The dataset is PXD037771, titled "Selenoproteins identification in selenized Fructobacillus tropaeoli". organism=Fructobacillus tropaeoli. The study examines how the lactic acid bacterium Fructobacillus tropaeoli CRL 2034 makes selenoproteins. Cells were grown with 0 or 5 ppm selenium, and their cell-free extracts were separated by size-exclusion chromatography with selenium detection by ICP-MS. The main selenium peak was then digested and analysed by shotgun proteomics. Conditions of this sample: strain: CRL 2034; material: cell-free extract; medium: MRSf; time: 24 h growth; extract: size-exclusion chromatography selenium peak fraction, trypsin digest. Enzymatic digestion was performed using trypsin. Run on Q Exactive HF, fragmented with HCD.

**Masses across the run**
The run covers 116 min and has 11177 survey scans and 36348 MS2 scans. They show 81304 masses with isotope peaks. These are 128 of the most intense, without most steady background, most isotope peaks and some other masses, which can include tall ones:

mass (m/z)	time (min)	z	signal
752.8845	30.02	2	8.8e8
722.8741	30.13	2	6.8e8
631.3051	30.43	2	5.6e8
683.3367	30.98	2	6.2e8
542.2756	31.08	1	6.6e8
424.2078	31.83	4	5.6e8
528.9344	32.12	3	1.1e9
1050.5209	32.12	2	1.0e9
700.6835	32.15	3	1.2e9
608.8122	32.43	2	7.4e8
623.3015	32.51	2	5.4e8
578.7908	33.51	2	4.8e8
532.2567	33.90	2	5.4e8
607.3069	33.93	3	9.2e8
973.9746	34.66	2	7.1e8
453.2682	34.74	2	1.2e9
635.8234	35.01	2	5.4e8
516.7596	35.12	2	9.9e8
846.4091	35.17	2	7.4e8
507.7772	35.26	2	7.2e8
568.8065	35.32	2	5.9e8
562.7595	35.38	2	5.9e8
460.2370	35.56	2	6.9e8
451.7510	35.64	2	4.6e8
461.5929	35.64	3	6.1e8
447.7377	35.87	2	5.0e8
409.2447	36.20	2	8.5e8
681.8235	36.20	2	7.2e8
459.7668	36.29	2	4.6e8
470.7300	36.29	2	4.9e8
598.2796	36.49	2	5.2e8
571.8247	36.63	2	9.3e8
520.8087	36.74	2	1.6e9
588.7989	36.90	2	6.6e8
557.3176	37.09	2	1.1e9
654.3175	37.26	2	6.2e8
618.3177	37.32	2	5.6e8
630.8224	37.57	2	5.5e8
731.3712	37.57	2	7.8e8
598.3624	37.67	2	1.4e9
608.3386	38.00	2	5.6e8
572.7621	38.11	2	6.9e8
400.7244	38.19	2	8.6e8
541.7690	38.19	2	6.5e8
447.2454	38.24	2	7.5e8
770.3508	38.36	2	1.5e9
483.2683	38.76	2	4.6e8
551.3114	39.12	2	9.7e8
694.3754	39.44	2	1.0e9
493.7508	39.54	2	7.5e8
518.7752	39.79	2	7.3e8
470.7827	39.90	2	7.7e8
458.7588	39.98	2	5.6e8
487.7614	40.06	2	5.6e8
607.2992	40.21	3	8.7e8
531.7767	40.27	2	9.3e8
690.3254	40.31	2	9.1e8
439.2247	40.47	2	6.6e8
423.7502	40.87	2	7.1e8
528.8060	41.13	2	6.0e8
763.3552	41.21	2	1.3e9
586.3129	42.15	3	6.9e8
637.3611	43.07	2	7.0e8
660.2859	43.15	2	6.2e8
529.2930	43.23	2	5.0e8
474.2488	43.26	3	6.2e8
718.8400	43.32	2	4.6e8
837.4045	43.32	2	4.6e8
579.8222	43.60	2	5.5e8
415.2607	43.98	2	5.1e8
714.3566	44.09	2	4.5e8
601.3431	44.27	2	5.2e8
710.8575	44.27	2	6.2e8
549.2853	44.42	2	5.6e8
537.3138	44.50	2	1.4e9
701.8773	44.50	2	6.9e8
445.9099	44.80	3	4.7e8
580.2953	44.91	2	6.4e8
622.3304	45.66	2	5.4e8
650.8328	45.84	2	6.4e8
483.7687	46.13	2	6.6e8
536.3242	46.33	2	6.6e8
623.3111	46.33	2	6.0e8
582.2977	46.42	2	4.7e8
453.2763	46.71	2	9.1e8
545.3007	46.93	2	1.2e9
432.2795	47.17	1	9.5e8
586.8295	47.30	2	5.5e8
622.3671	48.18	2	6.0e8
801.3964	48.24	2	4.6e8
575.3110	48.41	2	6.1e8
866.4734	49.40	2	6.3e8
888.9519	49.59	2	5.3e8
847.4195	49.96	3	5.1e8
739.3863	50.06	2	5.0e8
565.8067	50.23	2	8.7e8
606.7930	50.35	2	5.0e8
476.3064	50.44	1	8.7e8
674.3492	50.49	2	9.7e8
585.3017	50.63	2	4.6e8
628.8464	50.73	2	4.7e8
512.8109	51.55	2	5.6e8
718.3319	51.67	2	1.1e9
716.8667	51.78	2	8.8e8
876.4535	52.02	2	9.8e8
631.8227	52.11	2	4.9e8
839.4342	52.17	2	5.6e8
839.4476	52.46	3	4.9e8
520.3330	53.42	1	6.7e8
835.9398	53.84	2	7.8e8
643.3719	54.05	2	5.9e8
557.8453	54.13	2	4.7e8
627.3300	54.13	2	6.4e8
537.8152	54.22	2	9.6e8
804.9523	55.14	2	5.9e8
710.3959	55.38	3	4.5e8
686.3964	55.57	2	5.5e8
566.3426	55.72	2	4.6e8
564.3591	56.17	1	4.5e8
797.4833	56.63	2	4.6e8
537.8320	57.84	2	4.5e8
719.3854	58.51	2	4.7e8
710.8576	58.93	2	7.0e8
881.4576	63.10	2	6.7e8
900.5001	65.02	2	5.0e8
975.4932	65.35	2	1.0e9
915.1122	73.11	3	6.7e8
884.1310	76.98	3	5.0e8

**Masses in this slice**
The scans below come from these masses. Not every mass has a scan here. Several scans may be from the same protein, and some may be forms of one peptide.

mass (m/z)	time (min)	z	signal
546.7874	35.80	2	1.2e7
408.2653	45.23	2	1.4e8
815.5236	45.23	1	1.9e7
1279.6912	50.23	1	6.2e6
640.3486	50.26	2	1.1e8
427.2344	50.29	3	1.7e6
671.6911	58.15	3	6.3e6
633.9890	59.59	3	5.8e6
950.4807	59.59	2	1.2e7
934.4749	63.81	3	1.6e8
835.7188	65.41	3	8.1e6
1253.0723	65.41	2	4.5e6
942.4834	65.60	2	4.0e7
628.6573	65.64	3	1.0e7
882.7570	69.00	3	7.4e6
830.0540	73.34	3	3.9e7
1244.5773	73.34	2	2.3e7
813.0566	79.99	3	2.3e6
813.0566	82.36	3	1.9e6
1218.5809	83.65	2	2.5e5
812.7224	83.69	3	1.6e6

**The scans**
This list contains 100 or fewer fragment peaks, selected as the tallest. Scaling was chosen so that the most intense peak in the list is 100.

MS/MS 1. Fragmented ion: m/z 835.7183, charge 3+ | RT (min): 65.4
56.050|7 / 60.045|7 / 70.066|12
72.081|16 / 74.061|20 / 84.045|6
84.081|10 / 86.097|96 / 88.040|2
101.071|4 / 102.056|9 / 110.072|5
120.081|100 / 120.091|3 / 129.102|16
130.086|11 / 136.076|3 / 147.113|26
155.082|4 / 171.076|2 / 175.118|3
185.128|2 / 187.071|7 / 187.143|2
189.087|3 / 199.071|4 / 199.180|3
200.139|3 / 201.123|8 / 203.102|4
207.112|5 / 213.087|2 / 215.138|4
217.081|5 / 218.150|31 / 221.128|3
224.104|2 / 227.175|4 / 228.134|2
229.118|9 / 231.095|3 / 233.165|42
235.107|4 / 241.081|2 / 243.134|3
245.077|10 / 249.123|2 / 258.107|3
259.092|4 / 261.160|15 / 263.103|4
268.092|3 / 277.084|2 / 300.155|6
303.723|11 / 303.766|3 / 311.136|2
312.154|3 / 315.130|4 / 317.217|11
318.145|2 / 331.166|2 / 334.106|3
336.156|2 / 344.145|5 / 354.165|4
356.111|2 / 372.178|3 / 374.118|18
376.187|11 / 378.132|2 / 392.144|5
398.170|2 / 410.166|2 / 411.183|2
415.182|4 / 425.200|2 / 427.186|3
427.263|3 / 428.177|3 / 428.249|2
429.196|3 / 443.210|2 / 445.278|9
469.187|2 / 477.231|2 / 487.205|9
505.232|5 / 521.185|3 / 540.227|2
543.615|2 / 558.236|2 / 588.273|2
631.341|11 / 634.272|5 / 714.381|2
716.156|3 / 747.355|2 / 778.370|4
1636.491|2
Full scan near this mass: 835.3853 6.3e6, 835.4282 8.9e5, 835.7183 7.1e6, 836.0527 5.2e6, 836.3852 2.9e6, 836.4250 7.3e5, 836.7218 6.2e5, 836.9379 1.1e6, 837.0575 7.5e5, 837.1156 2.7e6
Possible peptides: {"LFDEELADLDTSFTEM(ox)GEQVAK selected as M+1": "near certain"}
Source protein: Phosphate-specific transport system accessory protein PhoU (FTRO_0013590, A0A3F3H1B1)
Interpreted peaks: 120.08 immonium F, 86.10 immonium L/I, 233.17 a2, 218.15 y2, 147.11 y1, 74.06 y1++, 374.12 internal-DEE, 72.08 immonium V, 129.10 y1-H2O, 261.16 b2, 631.34 y6, 317.22 y3, 376.19 b3, 130.09 y1-NH3, 84.08 immonium K-NH3, 245.08 internal-DE, 445.28 y4, 487.21 internal-DEEL, 229.12 internal-DL, 102.06 immonium E, 201.12 y2-NH3, 60.05 immonium S, 187.07 internal-AD, 300.16 internal-LAD, 84.05 immonium E-H2O, 634.27 b5, 207.11 internal-SF-CO, 217.08 internal-DT, 392.14 internal-FDE, 344.15 internal-DLD, 505.23 b4, 415.18 internal-ADLD, 354.17 internal-EEL-H2O, 259.09 internal-EE, 199.07 internal-DT-H2O, 778.37 y7, 263.10 internal-FD, 315.13 internal-GEQ, 235.11 internal-SF, 203.10 internal-TE-CO, 215.14 internal-EL-CO, 101.07 immonium Q, 221.13 internal-FT-CO, 200.14 y2-H2O, 189.09 internal-TS, 521.19 internal-FDEE, 243.13 internal-EL, 372.18 internal-EEL, 258.11 internal-EQ, 427.26 y4-H2O, 429.20 internal-ELAD, 334.11 internal-EM(ox)G, 231.10 internal-TE, 228.13 internal-QV, 477.23 a4, 318.15 internal-TSF-H2O, 171.08 internal-TS-H2O, 336.16 internal-TSF, 747.36 b6, 213.09 internal-TE-H2O, 88.04 immonium D, 277.08 internal-EM(ox), 249.12 internal-FT, 714.38 y7-CH4SO, 241.08 internal-EE-H2O, 378.13 internal-TEM(ox), 356.11 internal-DEE-H2O, 428.25 y4-NH3, 185.13 internal-LA

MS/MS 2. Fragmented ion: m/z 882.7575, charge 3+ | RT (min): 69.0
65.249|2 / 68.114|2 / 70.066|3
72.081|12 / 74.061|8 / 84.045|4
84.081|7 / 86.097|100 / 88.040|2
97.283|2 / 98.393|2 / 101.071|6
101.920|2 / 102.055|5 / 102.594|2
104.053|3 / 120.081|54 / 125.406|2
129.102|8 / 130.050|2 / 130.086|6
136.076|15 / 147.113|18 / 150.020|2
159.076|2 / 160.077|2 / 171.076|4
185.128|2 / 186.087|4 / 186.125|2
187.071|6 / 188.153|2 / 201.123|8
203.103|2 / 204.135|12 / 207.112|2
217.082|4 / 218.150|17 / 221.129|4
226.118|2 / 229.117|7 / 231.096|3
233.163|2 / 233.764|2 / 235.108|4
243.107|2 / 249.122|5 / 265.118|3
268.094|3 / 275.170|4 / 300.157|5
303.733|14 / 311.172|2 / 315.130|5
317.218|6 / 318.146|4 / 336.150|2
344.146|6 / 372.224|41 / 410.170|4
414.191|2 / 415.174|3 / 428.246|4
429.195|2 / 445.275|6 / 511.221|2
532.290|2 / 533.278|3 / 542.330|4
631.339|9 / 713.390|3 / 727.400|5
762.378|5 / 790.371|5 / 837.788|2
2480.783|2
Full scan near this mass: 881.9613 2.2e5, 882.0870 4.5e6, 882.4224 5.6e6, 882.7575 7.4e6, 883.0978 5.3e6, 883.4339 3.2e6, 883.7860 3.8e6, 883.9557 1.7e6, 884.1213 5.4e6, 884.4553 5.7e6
Possible peptides: {"RLFDEELADLDTSFTEMGEQVAK selected as M+2": "very likely"}
Source protein: Phosphate-specific transport system accessory protein PhoU (FTRO_0013590, A0A3F3H1B1)
Interpreted peaks: 86.10 immonium L/I, 120.08 immonium F, 147.11 y1, 218.15 y2, 72.08 immonium V, 631.34 y6, 201.12 y2-NH3, 129.10 y1-H2O, 74.06 y1++, 84.08 immonium K-NH3, 229.12 internal-DL, 317.22 y3, 187.07 internal-AD, 130.09 y1-NH3, 445.28 y4, 101.07 immonium Q, 344.15 internal-DLD, 249.12 internal-FT, 102.06 immonium E, 790.37 b6, 300.16 internal-LAD, 762.38 y7, 315.13 internal-GEQ, 84.05 immonium E-H2O, 217.08 internal-DT, 221.13 internal-FT-CO, 235.11 internal-SF, 428.25 y4-NH3, 231.10 internal-TE, 104.05 immonium M, 185.13 internal-LA, 159.08 internal-AD-CO, 429.20 internal-ELAD, 88.04 immonium D, 532.29 b4, 203.10 internal-TE-CO, 207.11 internal-SF-CO

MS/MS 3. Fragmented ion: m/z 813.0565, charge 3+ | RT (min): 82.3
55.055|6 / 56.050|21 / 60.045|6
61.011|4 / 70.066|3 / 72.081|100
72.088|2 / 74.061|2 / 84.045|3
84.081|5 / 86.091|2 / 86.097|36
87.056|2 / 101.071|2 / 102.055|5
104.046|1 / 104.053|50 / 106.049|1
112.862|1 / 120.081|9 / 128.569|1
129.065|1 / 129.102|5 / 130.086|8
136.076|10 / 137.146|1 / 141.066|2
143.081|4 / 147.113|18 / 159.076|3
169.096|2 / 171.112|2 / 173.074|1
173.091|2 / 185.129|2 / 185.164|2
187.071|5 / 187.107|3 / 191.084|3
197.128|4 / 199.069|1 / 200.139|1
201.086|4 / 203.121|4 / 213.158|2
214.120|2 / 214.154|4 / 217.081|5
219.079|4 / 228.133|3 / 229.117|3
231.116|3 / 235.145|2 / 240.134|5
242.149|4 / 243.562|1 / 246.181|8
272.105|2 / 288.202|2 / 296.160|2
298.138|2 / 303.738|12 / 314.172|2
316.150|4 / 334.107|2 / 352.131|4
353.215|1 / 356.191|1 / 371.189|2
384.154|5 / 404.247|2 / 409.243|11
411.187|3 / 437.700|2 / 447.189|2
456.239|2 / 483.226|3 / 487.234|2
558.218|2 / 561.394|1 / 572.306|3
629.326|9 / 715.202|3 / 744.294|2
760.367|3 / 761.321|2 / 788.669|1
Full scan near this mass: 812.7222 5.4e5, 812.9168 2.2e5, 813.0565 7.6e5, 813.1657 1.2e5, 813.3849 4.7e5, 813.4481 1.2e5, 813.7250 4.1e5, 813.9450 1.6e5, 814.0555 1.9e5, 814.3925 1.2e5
Possible peptides: {"QLGEM(ox)GELVASMVSEVMGYYVK selected as M+1": "very likely"}
Source protein: Phosphate-specific transport system accessory protein PhoU (FTRO_0013590, A0A3F3H1B1)
Interpreted peaks: 72.08 immonium V, 104.05 immonium M, 86.10 immonium L/I, 147.11 y1, 409.24 y3, 136.08 immonium Y, 629.33 y5, 246.18 y2, 130.09 y1-NH3, 60.05 immonium S, 84.08 immonium K-NH3, 217.08 internal-SE, 384.15 internal-GYY, 102.06 immonium E, 129.10 y1-H2O, 187.07 internal-GE, 242.15 b2, 203.12 internal-MV-CO, 352.13 internal-MGY, 219.08 internal-SM, 316.15 internal-VSE, 214.15 a2, 84.05 immonium E-H2O, 760.37 y6, 187.11 internal-VS, 159.08 internal-AS, 483.23 internal-GYYV, 572.31 y4, 229.12 internal-EV, 411.19 b4-NH3, 191.08 internal-SM-CO, 231.12 internal-MV, 101.07 a1, 185.16 internal-LV-CO, 334.11 internal-GEM(ox), 298.14 internal-VSE-H2O, 74.06 y1++, 169.10 internal-VS-H2O, 171.11 internal-LG, 558.22 b5-NH3, 447.19 internal-LGEM(ox), 141.07 internal-AS-H2O, 213.16 internal-LV, 199.07 internal-SE-H2O

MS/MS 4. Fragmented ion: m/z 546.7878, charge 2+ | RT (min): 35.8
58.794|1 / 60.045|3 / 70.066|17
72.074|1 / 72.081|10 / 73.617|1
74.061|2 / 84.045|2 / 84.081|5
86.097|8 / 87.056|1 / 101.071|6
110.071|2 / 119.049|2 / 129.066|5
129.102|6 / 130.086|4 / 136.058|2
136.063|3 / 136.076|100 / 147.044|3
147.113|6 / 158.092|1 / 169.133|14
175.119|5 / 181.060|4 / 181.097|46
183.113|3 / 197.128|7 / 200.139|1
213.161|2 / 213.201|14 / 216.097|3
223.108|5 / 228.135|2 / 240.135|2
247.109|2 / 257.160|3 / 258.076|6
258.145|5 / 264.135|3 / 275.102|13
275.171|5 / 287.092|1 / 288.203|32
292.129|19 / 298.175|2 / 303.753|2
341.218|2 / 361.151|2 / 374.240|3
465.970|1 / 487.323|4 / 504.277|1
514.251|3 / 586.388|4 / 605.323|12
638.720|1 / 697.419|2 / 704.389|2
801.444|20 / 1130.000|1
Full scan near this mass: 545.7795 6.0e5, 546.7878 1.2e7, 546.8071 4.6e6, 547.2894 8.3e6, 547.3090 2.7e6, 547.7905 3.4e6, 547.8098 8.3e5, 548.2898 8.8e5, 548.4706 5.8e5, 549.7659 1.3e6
Possible peptides: {"YQPVTTDLR": "near certain"}
Source protein: Phosphate-specific transport system accessory protein PhoU (FTRO_0013590, A0A3F3H1B1)
Interpreted peaks: 136.08 immonium Y, 288.20 y2, 801.44 y7, 292.13 b2, 70.07 immonium P, 169.13 internal-PV-CO, 275.10 b2-NH3, 605.32 y5, 72.08 immonium V, 86.10 immonium L/I, 197.13 internal-PV, 101.07 immonium Q, 175.12 y1, 514.25 internal-PVTTD, 264.14 a2, 84.05 immonium Q-NH3, 74.06 immonium T, 298.18 internal-PVT, 704.39 y6, 158.09 y1-NH3, 504.28 y4

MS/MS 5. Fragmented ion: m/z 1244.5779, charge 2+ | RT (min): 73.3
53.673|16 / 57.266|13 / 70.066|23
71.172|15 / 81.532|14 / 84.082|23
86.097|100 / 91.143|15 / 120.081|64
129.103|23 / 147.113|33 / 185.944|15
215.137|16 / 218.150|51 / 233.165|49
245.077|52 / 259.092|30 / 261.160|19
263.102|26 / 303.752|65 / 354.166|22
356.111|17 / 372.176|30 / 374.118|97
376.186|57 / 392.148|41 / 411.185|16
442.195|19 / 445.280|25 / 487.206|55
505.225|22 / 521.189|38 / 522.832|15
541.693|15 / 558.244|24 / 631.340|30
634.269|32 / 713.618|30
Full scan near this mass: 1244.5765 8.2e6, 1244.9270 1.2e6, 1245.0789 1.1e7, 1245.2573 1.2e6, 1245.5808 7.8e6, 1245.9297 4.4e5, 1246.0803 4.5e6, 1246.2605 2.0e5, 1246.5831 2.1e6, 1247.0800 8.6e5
Possible peptides: {"LFDEELADLDTSFTEMGEQVAK": "very likely"}
Source protein: Phosphate-specific transport system accessory protein PhoU (FTRO_0013590, A0A3F3H1B1)
Interpreted peaks: 86.10 immonium L/I, 374.12 internal-DEE, 120.08 immonium F, 376.19 b3, 487.21 internal-DEEL, 218.15 y2, 233.17 a2, 521.19 internal-FDEE, 147.11 y1, 634.27 b5, 372.18 internal-EEL, 631.34 y6, 445.28 y4, 129.10 y1-H2O, 84.08 immonium K-NH3, 505.23 b4, 354.17 internal-EEL-H2O, 261.16 b2, 356.11 internal-DEE-H2O

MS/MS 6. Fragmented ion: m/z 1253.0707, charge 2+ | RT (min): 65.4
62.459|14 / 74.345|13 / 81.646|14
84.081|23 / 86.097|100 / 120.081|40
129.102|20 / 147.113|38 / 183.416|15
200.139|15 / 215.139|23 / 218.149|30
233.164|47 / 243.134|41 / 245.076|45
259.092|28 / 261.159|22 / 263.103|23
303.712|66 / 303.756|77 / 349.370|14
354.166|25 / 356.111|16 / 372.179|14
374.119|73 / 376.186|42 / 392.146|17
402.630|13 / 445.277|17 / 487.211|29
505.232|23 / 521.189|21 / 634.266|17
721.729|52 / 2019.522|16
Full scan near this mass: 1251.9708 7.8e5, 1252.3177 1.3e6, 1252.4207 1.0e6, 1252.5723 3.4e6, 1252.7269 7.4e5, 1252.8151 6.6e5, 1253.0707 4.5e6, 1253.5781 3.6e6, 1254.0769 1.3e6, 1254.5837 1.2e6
Possible peptides: {"LFDEELADLDTSFTEM(ox)GEQVAK selected as M+1": "very likely"}
Source protein: Phosphate-specific transport system accessory protein PhoU (FTRO_0013590, A0A3F3H1B1)
Interpreted peaks: 86.10 immonium L/I, 374.12 internal-DEE, 233.16 a2, 376.19 b3, 120.08 immonium F, 147.11 y1, 218.15 y2, 487.21 b4-H2O, 505.23 b4, 84.08 immonium K-NH3, 261.16 b2, 521.19 internal-FDEE, 129.10 y1-H2O, 445.28 y4, 392.15 internal-FDE, 634.27 b5, 356.11 internal-DEE-H2O, 200.14 y2-H2O

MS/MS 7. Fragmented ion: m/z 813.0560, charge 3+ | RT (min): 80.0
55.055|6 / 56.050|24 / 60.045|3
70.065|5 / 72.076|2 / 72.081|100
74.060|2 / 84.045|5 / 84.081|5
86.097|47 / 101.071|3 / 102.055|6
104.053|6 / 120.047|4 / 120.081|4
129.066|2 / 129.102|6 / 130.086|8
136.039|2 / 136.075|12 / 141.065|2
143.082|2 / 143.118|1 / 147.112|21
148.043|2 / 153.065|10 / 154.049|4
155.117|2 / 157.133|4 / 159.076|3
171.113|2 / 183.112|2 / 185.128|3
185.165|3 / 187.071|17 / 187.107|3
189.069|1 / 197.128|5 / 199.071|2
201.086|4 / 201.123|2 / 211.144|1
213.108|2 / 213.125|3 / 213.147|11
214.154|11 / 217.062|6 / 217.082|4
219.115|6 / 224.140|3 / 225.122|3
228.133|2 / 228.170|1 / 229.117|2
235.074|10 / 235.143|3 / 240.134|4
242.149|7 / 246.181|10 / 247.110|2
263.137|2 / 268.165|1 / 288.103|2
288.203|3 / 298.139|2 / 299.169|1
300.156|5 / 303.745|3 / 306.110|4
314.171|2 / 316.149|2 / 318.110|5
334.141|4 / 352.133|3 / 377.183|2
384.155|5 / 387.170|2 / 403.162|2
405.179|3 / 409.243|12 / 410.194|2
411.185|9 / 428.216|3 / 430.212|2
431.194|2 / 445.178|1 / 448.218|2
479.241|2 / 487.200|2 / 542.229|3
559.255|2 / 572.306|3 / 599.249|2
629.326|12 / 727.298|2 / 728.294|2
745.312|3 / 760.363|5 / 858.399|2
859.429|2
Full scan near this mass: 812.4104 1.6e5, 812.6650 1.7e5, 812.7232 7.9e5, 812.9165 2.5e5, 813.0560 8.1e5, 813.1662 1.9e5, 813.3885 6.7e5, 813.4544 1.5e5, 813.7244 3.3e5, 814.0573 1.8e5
Possible peptides: {"QLGEMGELVASM(ox)VSEVMGYYVK selected as M+1": "near certain"}
Source protein: Phosphate-specific transport system accessory protein PhoU (FTRO_0013590, A0A3F3H1B1)
Interpreted peaks: 72.08 immonium V, 86.10 immonium L/I, 147.11 y1, 187.07 internal-GE, 136.08 immonium Y, 409.24 y3, 629.33 y5, 214.15 a2, 235.07 internal-SM(ox), 246.18 y2, 411.19 b4-NH3, 130.09 y1-NH3, 242.15 b2, 102.06 immonium E, 129.10 y1-H2O, 104.05 immonium M, 219.12 internal-M(ox)V-CO, 217.06 internal-SM(ox)-H2O, 318.11 internal-GEM, 84.08 immonium K-NH3, 384.16 internal-GYY, 760.36 y6, 300.16 internal-LGE, 84.05 immonium E-H2O, 306.11 internal-ASM(ox), 334.14 internal-SM(ox)V, 217.08 internal-SE, 745.31 b7, 101.07 a1, 159.08 internal-AS, 352.13 internal-MGY, 542.23 b5-NH3, 235.14 internal-YV-CO, 572.31 y4, 60.05 immonium S, 225.12 b2-NH3, 428.22 b4, 187.11 internal-VS, 405.18 internal-VASM(ox), 224.14 b2-H2O, 247.11 internal-M(ox)V, 859.43 y7, 201.12 internal-EV-CO, 316.15 internal-VSE, 263.14 internal-YV, 229.12 internal-EV, 559.26 b5, 199.07 internal-SE-H2O, 728.29 b7-NH3, 288.10 internal-ASM(ox)-H2O, 298.14 internal-VSE-H2O, 74.06 y1++, 599.25 b6-NH3, 431.19 internal-LGEM, 858.40 b8, 727.30 b7-H2O, 141.07 internal-AS-H2O, 171.11 internal-LG, 143.12 internal-LG-CO, 299.17 b3, 228.17 y2-H2O, 189.07 internal-MG

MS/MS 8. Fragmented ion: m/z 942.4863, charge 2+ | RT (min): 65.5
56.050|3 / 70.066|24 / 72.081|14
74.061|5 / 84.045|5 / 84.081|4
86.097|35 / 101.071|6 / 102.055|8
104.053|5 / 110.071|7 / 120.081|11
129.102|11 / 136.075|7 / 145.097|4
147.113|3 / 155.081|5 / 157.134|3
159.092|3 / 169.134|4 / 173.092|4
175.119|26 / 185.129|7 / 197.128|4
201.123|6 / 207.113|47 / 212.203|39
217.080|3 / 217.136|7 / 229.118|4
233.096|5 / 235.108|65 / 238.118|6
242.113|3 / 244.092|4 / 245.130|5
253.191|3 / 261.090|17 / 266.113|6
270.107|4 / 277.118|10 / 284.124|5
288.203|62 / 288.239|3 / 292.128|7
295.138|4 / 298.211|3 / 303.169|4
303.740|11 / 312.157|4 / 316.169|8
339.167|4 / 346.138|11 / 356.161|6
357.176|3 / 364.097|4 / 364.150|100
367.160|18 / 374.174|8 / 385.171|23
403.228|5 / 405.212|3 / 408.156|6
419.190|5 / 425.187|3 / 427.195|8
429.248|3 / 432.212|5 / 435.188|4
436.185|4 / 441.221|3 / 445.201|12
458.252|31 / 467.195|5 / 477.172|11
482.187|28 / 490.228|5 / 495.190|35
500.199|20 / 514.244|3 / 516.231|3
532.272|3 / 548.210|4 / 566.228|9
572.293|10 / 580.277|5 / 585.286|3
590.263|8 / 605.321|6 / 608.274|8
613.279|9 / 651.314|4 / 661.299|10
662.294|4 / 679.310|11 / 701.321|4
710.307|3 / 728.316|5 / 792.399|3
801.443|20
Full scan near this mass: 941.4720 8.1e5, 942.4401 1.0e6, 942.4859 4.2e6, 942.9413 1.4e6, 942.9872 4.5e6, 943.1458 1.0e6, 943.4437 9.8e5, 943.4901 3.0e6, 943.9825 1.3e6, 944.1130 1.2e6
Compared with scan 4, this peptide measures about 791.40 Da heavier. Recurring here: scan 4's y1, y2, y5 and y7.
Possible peptides: {"SFEMIALYQPVTTDLR": "near certain"}
Source protein: Phosphate-specific transport system accessory protein PhoU (FTRO_0013590, A0A3F3H1B1)
Interpreted peaks: 364.15 b3, 235.11 b2, 288.20 y2, 207.11 a2, 86.10 immonium L/I, 495.19 b4, 175.12 y1, 70.07 immonium P, 801.44 y7, 261.09 internal-EM, 72.08 immonium V, 120.08 immonium F, 346.14 b3-H2O, 679.31 b6, 661.30 b6-H2O, 277.12 internal-FE, 374.17 internal-EMI, 590.26 b5-H2O, 102.06 immonium E, 316.17 internal-MIA, 608.27 b5, 136.08 immonium Y, 217.14 internal-MI-CO, 292.13 internal-YQ, 185.13 internal-IA, 201.12 internal-VT, 101.07 immonium Q, 356.16 internal-EMI-H2O, 408.16 internal-FEM, 605.32 y5, 84.05 immonium E-H2O, 467.20 a4, 245.13 internal-MI, 403.23 y3, 580.28 a5, 74.06 immonium T, 233.10 internal-EM-CO, 104.05 immonium M, 229.12 internal-DL, 169.13 internal-PV-CO, 197.13 internal-PV, 651.31 a6, 217.08 internal-TD, 157.13 internal-IA-CO, 298.21 internal-IAL, 792.40 b7, 405.21 internal-LYQ

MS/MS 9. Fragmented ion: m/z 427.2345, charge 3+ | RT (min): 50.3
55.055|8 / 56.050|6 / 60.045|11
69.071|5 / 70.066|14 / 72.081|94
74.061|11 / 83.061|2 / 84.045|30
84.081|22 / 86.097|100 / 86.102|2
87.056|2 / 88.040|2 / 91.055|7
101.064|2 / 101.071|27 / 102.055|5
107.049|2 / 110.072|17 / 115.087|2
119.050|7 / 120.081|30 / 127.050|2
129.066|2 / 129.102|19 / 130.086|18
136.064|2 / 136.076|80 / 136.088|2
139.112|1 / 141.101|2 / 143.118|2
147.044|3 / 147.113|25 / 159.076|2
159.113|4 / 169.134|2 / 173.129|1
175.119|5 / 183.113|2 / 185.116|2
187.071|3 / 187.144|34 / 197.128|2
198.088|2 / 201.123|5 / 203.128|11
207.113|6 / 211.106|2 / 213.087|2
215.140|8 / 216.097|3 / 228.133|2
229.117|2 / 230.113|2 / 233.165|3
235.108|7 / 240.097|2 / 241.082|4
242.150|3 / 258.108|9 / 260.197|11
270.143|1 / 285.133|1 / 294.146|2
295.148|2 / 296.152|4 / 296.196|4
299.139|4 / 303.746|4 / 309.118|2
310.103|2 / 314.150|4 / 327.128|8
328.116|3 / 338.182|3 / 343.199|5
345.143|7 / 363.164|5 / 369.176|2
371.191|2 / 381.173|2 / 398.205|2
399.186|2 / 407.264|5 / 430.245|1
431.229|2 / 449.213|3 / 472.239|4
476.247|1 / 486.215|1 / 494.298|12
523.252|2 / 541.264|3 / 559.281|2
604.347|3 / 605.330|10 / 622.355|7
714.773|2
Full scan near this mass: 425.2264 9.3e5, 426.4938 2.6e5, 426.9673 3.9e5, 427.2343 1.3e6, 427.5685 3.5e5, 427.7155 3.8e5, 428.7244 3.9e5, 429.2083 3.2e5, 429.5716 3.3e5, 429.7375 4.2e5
Possible peptides: {"TIQESVQSFIK": "near certain"}
Source protein: Phosphate-specific transport system accessory protein PhoU (FTRO_0013590, A0A3F3H1B1)
Interpreted peaks: 86.10 immonium L/I, 72.08 immonium V, 187.14 a2, 84.05 immonium E-H2O, 120.08 immonium F, 101.07 immonium Q, 147.11 y1, 84.08 immonium K-NH3, 129.10 y1-H2O, 130.09 y1-NH3, 494.30 y4, 60.05 immonium S, 74.06 y1++, 260.20 y2, 605.33 y5-NH3, 258.11 internal-QE, 215.14 b2, 327.13 internal-QES-H2O, 622.36 y5, 235.11 internal-SF, 345.14 internal-QES, 207.11 internal-SF-CO, 363.16 internal-QSF, 407.26 y3, 343.20 b3, 102.06 immonium E, 472.24 b4, 216.10 internal-QS, 604.35 y5-H2O, 242.15 internal-IQ, 541.26 b5-H2O, 230.11 internal-QE-CO, 197.13 b2-H2O, 198.09 internal-QS-H2O, 240.10 internal-QE-H2O, 371.19 internal-IQE, 559.28 b5, 228.13 internal-VQ, 476.25 internal-QSFI

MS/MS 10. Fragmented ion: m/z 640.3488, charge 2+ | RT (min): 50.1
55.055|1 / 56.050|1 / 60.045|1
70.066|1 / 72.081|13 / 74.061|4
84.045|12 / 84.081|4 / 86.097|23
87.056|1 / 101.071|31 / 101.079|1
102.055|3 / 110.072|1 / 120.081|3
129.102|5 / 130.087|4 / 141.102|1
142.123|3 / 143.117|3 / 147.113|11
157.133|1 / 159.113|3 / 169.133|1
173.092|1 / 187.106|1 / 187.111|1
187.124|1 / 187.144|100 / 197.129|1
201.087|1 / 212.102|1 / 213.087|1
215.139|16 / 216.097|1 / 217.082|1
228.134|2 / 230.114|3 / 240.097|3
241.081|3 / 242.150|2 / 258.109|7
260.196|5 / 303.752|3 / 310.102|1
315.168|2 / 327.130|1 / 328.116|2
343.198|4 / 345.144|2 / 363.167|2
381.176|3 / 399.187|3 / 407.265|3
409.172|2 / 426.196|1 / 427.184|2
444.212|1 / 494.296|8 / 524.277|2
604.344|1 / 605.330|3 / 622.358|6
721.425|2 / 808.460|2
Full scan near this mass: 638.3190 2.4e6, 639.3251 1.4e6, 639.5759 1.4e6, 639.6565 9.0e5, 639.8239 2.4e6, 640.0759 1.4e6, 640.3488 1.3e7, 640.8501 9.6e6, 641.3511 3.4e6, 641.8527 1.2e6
Same neutral mass as scan 9, in a different charge state and at about the same time. The peaks in common include scan 9's b2, b3, y1, y2, y3, y4 and y5.
Possible peptides: {"TIQESVQSFIK": "near certain"}
Source protein: Phosphate-specific transport system accessory protein PhoU (FTRO_0013590, A0A3F3H1B1)
Interpreted peaks: 187.14 a2, 101.07 immonium Q, 86.10 immonium L/I, 215.14 b2, 72.08 immonium V, 84.05 immonium E-H2O, 147.11 y1, 494.30 y4, 258.11 internal-QE, 622.36 y5, 129.10 y1-H2O, 260.20 y2, 84.08 immonium K-NH3, 74.06 a1, 130.09 y1-NH3, 343.20 b3, 230.11 internal-QE-CO, 120.08 immonium F, 407.27 y3, 159.11 internal-SV-CO, 102.06 immonium E, 605.33 y5-NH3, 240.10 internal-QE-H2O, 808.46 y7, 524.28 y9-H2O++, 242.15 internal-IQ, 363.17 internal-QSF, 721.43 y6, 315.17 internal-SVQ, 228.13 internal-VQ, 444.21 internal-QESV, 216.10 internal-QS, 187.11 internal-SV, 60.05 immonium S, 217.08 internal-ES, 197.13 b2-H2O, 604.34 y5-H2O

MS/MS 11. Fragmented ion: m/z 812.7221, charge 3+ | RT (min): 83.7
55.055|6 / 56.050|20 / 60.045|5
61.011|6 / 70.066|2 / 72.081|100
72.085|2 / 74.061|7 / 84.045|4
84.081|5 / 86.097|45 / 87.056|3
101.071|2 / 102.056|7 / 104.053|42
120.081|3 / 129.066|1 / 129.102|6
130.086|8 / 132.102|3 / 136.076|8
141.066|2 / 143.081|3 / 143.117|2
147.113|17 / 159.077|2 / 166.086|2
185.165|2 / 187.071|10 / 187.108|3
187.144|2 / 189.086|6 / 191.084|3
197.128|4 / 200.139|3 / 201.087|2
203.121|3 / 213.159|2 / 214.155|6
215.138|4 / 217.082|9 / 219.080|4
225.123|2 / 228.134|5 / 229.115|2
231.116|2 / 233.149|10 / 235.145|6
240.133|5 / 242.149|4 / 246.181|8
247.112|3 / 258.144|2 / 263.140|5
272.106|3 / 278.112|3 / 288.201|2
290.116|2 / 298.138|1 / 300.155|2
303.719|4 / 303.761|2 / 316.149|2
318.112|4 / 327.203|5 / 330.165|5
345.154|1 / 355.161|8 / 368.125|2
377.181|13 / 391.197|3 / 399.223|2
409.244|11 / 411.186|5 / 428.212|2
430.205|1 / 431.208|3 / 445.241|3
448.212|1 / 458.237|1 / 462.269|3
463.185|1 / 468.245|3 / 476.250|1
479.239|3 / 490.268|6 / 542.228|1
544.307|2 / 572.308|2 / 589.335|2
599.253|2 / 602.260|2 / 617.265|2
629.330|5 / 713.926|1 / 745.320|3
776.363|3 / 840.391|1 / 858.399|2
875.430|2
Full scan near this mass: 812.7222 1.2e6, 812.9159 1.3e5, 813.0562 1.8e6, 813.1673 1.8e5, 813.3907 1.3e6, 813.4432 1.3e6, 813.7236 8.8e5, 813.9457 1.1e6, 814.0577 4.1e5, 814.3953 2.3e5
Possible peptides: {"QLGEMGELVASMVSEVM(ox)GYYVK": "near certain"}
Source protein: Phosphate-specific transport system accessory protein PhoU (FTRO_0013590, A0A3F3H1B1)
Interpreted peaks: 72.08 immonium V, 86.10 immonium L/I, 104.05 immonium M, 147.11 y1, 409.24 y3, 187.07 internal-GE, 217.08 internal-SE, 136.08 immonium Y, 130.09 y1-NH3, 246.18 y2, 102.06 immonium E, 74.06 y1++, 214.16 a2, 235.15 internal-YV-CO, 189.09 internal-SE-CO, 129.10 y1-H2O, 84.08 immonium K-NH3, 629.33 y5, 60.05 immonium S, 411.19 b4-NH3, 240.13 internal-VAS-H2O, 263.14 internal-YV, 242.15 b2, 318.11 internal-GEM, 219.08 internal-SM, 84.05 immonium E-H2O, 203.12 internal-MV-CO, 191.08 internal-SM-CO, 745.32 b7, 272.11 internal-ASM-H2O, 776.36 y6, 187.11 internal-VS, 247.11 internal-VM(ox), 368.13 internal-M(ox)GY, 141.07 internal-AS-H2O, 159.08 internal-AS, 101.07 a1, 185.17 internal-LV-CO, 290.12 internal-ASM, 599.25 b6-NH3, 213.16 internal-LV, 316.15 internal-VSE, 300.16 internal-LGE, 399.22 internal-GELV, 572.31 y4, 225.12 b2-NH3, 258.14 internal-VAS, 428.21 b4, 231.12 internal-MV, 858.40 b8, 875.43 y7, 840.39 b8-H2O, 542.23 b5-NH3, 298.14 internal-VSE-H2O, 463.19 internal-SEVM(ox)

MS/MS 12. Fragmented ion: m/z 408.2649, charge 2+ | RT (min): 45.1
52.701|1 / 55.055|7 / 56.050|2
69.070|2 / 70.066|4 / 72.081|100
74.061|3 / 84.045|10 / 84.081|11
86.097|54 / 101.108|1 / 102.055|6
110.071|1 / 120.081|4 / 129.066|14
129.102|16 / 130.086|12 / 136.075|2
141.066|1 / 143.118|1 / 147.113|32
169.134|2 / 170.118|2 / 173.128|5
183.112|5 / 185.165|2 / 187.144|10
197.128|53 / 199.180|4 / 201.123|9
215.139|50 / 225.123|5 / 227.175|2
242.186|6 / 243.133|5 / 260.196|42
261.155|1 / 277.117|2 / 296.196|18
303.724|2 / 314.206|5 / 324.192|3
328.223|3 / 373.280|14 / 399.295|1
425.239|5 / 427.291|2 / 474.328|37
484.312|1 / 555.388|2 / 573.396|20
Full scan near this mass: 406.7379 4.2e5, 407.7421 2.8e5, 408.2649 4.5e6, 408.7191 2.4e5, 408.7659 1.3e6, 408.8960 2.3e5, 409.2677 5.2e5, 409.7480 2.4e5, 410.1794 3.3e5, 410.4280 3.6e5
Possible peptides: {"EIVTILK": "near certain"}
Source protein: Phosphate-specific transport system accessory protein PhoU (FTRO_0013590, A0A3F3H1B1)
Interpreted peaks: 72.08 immonium V, 86.10 immonium L/I, 215.14 a2, 260.20 y2, 474.33 y4, 147.11 y1, 573.40 y5, 129.10 y1-H2O, 373.28 y3, 130.09 y1-NH3, 84.08 immonium K-NH3, 84.05 immonium E-H2O, 201.12 internal-VT, 242.19 y2-H2O, 102.06 a1, 243.13 b2, 183.11 internal-VT-H2O, 173.13 internal-VT-CO, 225.12 b2-H2O, 425.24 b4-H2O, 314.21 a3, 199.18 internal-IL-CO, 324.19 b3-H2O, 328.22 internal-TIL, 74.06 immonium T, 227.18 internal-IL, 555.39 y5-H2O, 427.29 internal-IVTI, 101.11 immonium K

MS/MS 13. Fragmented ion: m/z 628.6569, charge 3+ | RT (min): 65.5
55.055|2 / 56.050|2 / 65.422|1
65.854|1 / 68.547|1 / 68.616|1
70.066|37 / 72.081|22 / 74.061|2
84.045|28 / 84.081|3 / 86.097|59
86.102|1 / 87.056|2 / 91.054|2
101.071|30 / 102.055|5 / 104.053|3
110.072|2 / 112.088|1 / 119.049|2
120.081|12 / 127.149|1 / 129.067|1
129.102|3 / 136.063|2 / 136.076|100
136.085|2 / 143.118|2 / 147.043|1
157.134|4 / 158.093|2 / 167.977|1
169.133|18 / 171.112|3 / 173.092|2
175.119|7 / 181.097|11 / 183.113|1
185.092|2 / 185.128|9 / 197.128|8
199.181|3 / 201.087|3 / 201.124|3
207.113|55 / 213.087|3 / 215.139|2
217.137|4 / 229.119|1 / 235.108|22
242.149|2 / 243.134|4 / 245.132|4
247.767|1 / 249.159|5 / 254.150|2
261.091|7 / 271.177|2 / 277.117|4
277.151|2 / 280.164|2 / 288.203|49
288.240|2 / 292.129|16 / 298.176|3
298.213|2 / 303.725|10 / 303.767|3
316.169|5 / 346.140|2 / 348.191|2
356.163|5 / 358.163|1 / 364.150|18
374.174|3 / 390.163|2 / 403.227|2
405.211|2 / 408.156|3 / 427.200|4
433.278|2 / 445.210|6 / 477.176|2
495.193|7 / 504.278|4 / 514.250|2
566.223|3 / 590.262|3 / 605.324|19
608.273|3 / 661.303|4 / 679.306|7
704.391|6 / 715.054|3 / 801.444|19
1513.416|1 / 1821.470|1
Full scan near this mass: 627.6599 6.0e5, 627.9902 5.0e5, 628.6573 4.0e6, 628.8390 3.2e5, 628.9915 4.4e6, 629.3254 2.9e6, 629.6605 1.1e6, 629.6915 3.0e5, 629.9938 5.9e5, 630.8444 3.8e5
The same neutral mass as scan 8, in a different charge state and at about the same time. Recurring here: scan 8's b4, b5, b6, y1, y2, y3, y5 and y7.
Possible peptides: {"SFEMIALYQPVTTDLR": "near certain"}
Source protein: Phosphate-specific transport system accessory protein PhoU (FTRO_0013590, A0A3F3H1B1)
Interpreted peaks: 136.08 immonium Y, 86.10 immonium L/I, 207.11 a2, 288.20 y2, 70.07 immonium P, 101.07 immonium Q, 84.05 immonium E-H2O, 235.11 b2, 72.08 immonium V, 605.32 y5, 801.44 y7, 364.15 b3, 169.13 internal-PV-CO, 292.13 internal-YQ, 120.08 immonium F, 185.13 internal-IA, 197.13 internal-PV, 175.12 y1, 495.19 b4, 679.31 b6, 261.09 internal-EM, 704.39 y6, 445.21 internal-EMIA, 316.17 internal-MIA, 102.06 immonium E, 356.16 internal-EMI-H2O, 277.12 internal-FE, 157.13 internal-IA-CO, 504.28 y4, 245.13 internal-MI, 217.14 internal-MI-CO, 661.30 b6-H2O, 298.18 internal-PVT, 408.16 internal-FEM, 608.27 b5, 590.26 b5-H2O, 201.12 internal-VT, 374.17 internal-EMI, 104.05 immonium M, 514.25 internal-PVTTD, 348.19 internal-ALY, 477.18 b4-H2O, 405.21 internal-LYQ, 403.23 y3, 74.06 immonium T, 298.21 internal-IAL, 346.14 b3-H2O, 280.16 internal-PVT-H2O, 271.18 y2-NH3, 158.09 y1-NH3, 229.12 internal-DL, 112.09 immonium R-NH3, 183.11 internal-VT-H2O

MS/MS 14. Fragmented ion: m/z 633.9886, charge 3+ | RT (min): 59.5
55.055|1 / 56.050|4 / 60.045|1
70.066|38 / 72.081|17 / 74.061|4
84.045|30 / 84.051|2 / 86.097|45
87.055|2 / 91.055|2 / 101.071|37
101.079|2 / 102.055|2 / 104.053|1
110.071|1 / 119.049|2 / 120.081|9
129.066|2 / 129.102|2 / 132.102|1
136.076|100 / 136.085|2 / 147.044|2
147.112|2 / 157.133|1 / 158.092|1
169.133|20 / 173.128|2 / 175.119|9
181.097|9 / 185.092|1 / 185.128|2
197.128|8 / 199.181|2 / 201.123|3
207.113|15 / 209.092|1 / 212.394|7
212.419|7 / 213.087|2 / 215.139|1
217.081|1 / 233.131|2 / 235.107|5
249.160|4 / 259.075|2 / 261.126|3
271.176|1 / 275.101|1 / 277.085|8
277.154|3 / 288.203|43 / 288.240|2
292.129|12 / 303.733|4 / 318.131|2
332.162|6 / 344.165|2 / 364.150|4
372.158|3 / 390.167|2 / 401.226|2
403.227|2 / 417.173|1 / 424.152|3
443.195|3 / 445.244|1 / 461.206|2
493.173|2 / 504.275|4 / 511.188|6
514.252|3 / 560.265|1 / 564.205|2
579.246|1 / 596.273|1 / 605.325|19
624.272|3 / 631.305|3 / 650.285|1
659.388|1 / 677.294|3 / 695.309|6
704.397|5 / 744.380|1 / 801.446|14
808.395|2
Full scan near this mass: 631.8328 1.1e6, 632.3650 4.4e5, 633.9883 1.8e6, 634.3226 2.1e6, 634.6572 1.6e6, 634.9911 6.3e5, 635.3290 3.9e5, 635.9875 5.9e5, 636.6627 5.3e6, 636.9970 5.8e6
Against scan 8, this peptide measures about 15.99 Da heavier. Shared peaks include scan 8's b2, b3, y1, y2, y3, y5 and y7. Moved by the same mass: that scan's b4 to 511.19, b5 to 624.27, b6 to 695.31, b7 to 808.40.
Possible peptides: {"SFEM(ox)IALYQPVTTDLR": "near certain"}
Source protein: Phosphate-specific transport system accessory protein PhoU (FTRO_0013590, A0A3F3H1B1)
Interpreted peaks: 136.08 immonium Y, 86.10 immonium L/I, 288.20 y2, 70.07 immonium P, 101.07 immonium Q, 84.05 immonium E-H2O, 169.13 internal-PV-CO, 605.33 y5, 72.08 immonium V, 207.11 a2, 801.45 y7, 292.13 internal-YQ, 175.12 y1, 120.08 immonium F, 277.09 internal-EM(ox), 197.13 internal-PV, 511.19 b4, 695.31 b6, 332.16 internal-M(ox)IA, 704.40 y6, 235.11 b2, 249.16 internal-LY-CO, 364.15 b3, 74.06 immonium T, 504.28 y4, 201.12 internal-VT, 624.27 b5, 677.29 b6-H2O, 261.13 internal-M(ox)I, 424.15 internal-FEM(ox), 372.16 internal-EM(ox)I-H2O, 631.31 b6-CH4SO, 514.25 internal-PVTTD, 277.15 internal-LY, 102.06 immonium E, 318.13 internal-TTD, 173.13 internal-VT-CO, 233.13 internal-M(ox)I-CO, 461.21 internal-EM(ox)IA, 401.23 y7++, 403.23 y3, 390.17 internal-EM(ox)I, 493.17 b4-H2O, 185.13 internal-IA, 259.08 internal-EM(ox)-H2O, 808.40 b7, 104.05 immonium M, 596.27 a5, 60.05 a1, 445.24 internal-M(ox)IAL, 158.09 y1-NH3, 271.18 y2-NH3, 157.13 internal-IA-CO, 217.08 internal-TD

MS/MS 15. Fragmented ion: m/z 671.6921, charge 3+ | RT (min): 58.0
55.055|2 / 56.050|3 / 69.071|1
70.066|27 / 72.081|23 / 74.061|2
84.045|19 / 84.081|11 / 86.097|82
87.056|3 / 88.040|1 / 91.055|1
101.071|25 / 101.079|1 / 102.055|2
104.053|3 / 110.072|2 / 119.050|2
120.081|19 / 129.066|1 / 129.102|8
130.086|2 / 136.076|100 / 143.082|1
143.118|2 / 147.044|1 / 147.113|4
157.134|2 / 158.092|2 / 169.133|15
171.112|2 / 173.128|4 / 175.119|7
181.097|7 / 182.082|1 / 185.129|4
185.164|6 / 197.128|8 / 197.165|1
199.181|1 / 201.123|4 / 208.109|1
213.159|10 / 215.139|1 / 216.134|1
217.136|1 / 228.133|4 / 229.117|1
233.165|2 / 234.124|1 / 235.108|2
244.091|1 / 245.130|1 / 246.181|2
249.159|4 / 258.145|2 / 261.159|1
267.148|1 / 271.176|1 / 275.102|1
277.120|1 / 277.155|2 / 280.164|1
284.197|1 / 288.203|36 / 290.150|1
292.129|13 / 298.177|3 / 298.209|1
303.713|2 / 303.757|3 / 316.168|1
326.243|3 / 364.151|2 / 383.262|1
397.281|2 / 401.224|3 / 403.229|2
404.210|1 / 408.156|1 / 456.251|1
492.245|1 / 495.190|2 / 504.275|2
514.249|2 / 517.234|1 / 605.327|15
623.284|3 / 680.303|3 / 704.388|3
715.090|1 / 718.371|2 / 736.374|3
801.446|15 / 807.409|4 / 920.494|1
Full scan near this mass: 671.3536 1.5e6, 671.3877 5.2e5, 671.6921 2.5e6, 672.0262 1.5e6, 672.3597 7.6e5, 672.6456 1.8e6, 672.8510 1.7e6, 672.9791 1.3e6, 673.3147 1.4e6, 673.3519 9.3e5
Possible peptides: {"KSFEMIALYQPVTTDLR selected as M+1": "near certain"}
Source protein: Phosphate-specific transport system accessory protein PhoU (FTRO_0013590, A0A3F3H1B1)
Interpreted peaks: 136.08 immonium Y, 86.10 immonium L/I, 288.20 y2, 70.07 immonium P, 101.07 immonium Q, 72.08 immonium V, 84.05 immonium E-H2O, 120.08 immonium F, 169.13 internal-PV-CO, 801.45 y7, 605.33 y5, 292.13 internal-YQ, 84.08 immonium K-NH3, 197.13 internal-PV, 175.12 y1, 185.13 internal-IA, 249.16 internal-LY-CO, 201.12 internal-VT, 173.13 internal-VT-CO, 807.41 b7, 704.39 y6, 623.28 b5, 104.05 immonium M, 401.22 y7++, 298.18 internal-PVT, 736.37 b6, 403.23 y3, 277.16 internal-LY, 235.11 internal-SF, 504.28 y4, 514.25 internal-PVTTD, 102.06 immonium E, 157.13 internal-IA-CO, 718.37 b6-H2O, 74.06 immonium T, 364.15 internal-SFE, 158.09 y1-NH3, 495.19 internal-SFEM, 280.16 internal-PVT-H2O, 316.17 internal-MIA, 229.12 internal-DL, 404.21 b7++, 408.16 internal-FEM, 492.25 b4, 217.14 internal-MI-CO, 88.04 immonium D, 277.12 internal-FE, 245.13 internal-MI, 271.18 y2-NH3, 216.13 b2, 920.49 b8, 456.25 y8-H2O++

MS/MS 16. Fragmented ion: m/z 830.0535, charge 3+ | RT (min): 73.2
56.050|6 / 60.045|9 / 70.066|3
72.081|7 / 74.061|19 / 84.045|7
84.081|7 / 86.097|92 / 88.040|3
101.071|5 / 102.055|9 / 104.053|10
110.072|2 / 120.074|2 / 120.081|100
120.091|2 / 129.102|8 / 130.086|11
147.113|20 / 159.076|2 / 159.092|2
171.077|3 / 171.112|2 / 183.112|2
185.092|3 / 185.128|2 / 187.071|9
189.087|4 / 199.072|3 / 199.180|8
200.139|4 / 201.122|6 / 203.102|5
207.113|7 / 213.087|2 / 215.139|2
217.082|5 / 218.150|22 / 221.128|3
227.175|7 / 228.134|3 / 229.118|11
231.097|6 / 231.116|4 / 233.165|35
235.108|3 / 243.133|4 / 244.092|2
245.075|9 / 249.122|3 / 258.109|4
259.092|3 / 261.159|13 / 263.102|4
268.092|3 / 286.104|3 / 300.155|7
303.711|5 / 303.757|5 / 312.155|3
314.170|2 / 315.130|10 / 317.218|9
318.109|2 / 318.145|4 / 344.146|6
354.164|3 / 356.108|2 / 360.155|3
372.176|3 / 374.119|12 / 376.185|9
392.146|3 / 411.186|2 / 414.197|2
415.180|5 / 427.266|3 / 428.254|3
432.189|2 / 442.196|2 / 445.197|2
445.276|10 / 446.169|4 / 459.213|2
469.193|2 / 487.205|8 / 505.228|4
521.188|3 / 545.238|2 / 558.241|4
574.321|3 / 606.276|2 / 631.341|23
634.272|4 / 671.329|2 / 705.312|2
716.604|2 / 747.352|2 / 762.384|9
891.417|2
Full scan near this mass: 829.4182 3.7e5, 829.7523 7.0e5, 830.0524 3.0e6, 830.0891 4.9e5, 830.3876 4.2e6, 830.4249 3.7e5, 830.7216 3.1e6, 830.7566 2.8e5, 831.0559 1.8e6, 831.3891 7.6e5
Same neutral mass as scan 5, at another charge and at about the same time. Recurring here: that scan's b2, b3, b4, b5, y1, y2, y4 and y6.
Possible peptides: {"LFDEELADLDTSFTEMGEQVAK": "near certain"}
Source protein: Phosphate-specific transport system accessory protein PhoU (FTRO_0013590, A0A3F3H1B1)
Interpreted peaks: 120.08 immonium F, 86.10 immonium L/I, 233.17 a2, 631.34 y6, 218.15 y2, 147.11 y1, 74.06 y1++, 261.16 b2, 374.12 internal-DEE, 130.09 y1-NH3, 229.12 internal-DL, 315.13 internal-GEQ, 104.05 immonium M, 445.28 y4, 187.07 internal-AD, 376.19 b3, 317.22 y3, 60.05 immonium S, 245.08 internal-DE, 762.38 y7, 102.06 immonium E, 129.10 y1-H2O, 487.21 internal-DEEL, 84.08 immonium K-NH3, 84.05 immonium E-H2O, 300.16 internal-LAD, 207.11 internal-SF-CO, 72.08 immonium V, 201.12 y2-NH3, 231.10 internal-TE, 344.15 internal-DLD, 203.10 internal-TE-CO, 101.07 immonium Q, 217.08 internal-DT, 415.18 internal-ADLD, 243.13 internal-EL, 263.10 internal-FD, 634.27 b5, 200.14 y2-H2O, 189.09 internal-TS, 505.23 b4, 258.11 internal-EQ, 446.17 internal-MGEQ, 372.18 internal-EEL, 521.19 internal-FDEE, 427.27 y4-H2O, 88.04 immonium D, 171.08 internal-TS-H2O, 199.07 internal-DT-H2O, 574.32 y5, 354.16 internal-EEL-H2O, 228.13 internal-QV, 392.15 internal-FDE, 428.25 y4-NH3, 259.09 internal-EE, 235.11 internal-SF, 249.12 internal-FT, 221.13 internal-FT-CO, 213.09 internal-TE-H2O, 747.35 b6, 414.20 internal-GEQV, 159.08 internal-AD-CO, 891.42 y8, 318.11 internal-EMG, 356.11 internal-DEE-H2O, 215.14 internal-EL-CO, 171.11 internal-VA, 314.17 internal-ELA, 606.28 a5, 185.13 internal-LA

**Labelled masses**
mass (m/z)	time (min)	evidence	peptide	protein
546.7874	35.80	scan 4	YQPVTTDLR	Phosphate-specific transport system accessory protein PhoU (A0A3F3H1B1)
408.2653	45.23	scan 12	EIVTILK	Phosphate-specific transport system accessory protein PhoU (A0A3F3H1B1)
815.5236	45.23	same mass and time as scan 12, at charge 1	EIVTILK	Phosphate-specific transport system accessory protein PhoU (A0A3F3H1B1)
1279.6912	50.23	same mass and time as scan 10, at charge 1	TIQESVQSFIK	Phosphate-specific transport system accessory protein PhoU (A0A3F3H1B1)
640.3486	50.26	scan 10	TIQESVQSFIK	Phosphate-specific transport system accessory protein PhoU (A0A3F3H1B1)
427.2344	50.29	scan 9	TIQESVQSFIK	Phosphate-specific transport system accessory protein PhoU (A0A3F3H1B1)
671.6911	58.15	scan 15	KSFEMIALYQPVTTDLR selected as M+1	Phosphate-specific transport system accessory protein PhoU (A0A3F3H1B1)
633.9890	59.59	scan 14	SFEM(ox)IALYQPVTTDLR	Phosphate-specific transport system accessory protein PhoU (A0A3F3H1B1)
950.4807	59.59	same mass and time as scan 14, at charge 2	SFEM(ox)IALYQPVTTDLR	Phosphate-specific transport system accessory protein PhoU (A0A3F3H1B1)
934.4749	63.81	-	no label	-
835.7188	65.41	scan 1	LFDEELADLDTSFTEM(ox)GEQVAK selected as M+1	Phosphate-specific transport system accessory protein PhoU (A0A3F3H1B1)
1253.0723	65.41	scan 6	LFDEELADLDTSFTEM(ox)GEQVAK selected as M+1	Phosphate-specific transport system accessory protein PhoU (A0A3F3H1B1)
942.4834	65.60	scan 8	SFEMIALYQPVTTDLR	Phosphate-specific transport system accessory protein PhoU (A0A3F3H1B1)
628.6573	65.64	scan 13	SFEMIALYQPVTTDLR	Phosphate-specific transport system accessory protein PhoU (A0A3F3H1B1)
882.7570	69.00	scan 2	RLFDEELADLDTSFTEMGEQVAK selected as M+2	Phosphate-specific transport system accessory protein PhoU (A0A3F3H1B1)
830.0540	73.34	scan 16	LFDEELADLDTSFTEMGEQVAK	Phosphate-specific transport system accessory protein PhoU (A0A3F3H1B1)
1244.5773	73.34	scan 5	LFDEELADLDTSFTEMGEQVAK	Phosphate-specific transport system accessory protein PhoU (A0A3F3H1B1)
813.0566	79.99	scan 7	QLGEMGELVASM(ox)VSEVMGYYVK selected as M+1	Phosphate-specific transport system accessory protein PhoU (A0A3F3H1B1)
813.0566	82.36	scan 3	QLGEM(ox)GELVASMVSEVMGYYVK selected as M+1	Phosphate-specific transport system accessory protein PhoU (A0A3F3H1B1)
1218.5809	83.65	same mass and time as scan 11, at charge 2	QLGEMGELVASMVSEVM(ox)GYYVK	Phosphate-specific transport system accessory protein PhoU (A0A3F3H1B1)
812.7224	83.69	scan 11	QLGEMGELVASMVSEVM(ox)GYYVK	Phosphate-specific transport system accessory protein PhoU (A0A3F3H1B1)

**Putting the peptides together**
- Scans 1, 2, 3, 4, 5, 6, 7, 8, 9, 10, 11, 12, 13, 14, 15 and 16: 8 peptides of Phosphate-specific transport system accessory protein PhoU (FTRO_0013590, A0A3F3H1B1). These scans cover residues 3-36, 62-85 and 119-140 of its 224 residues.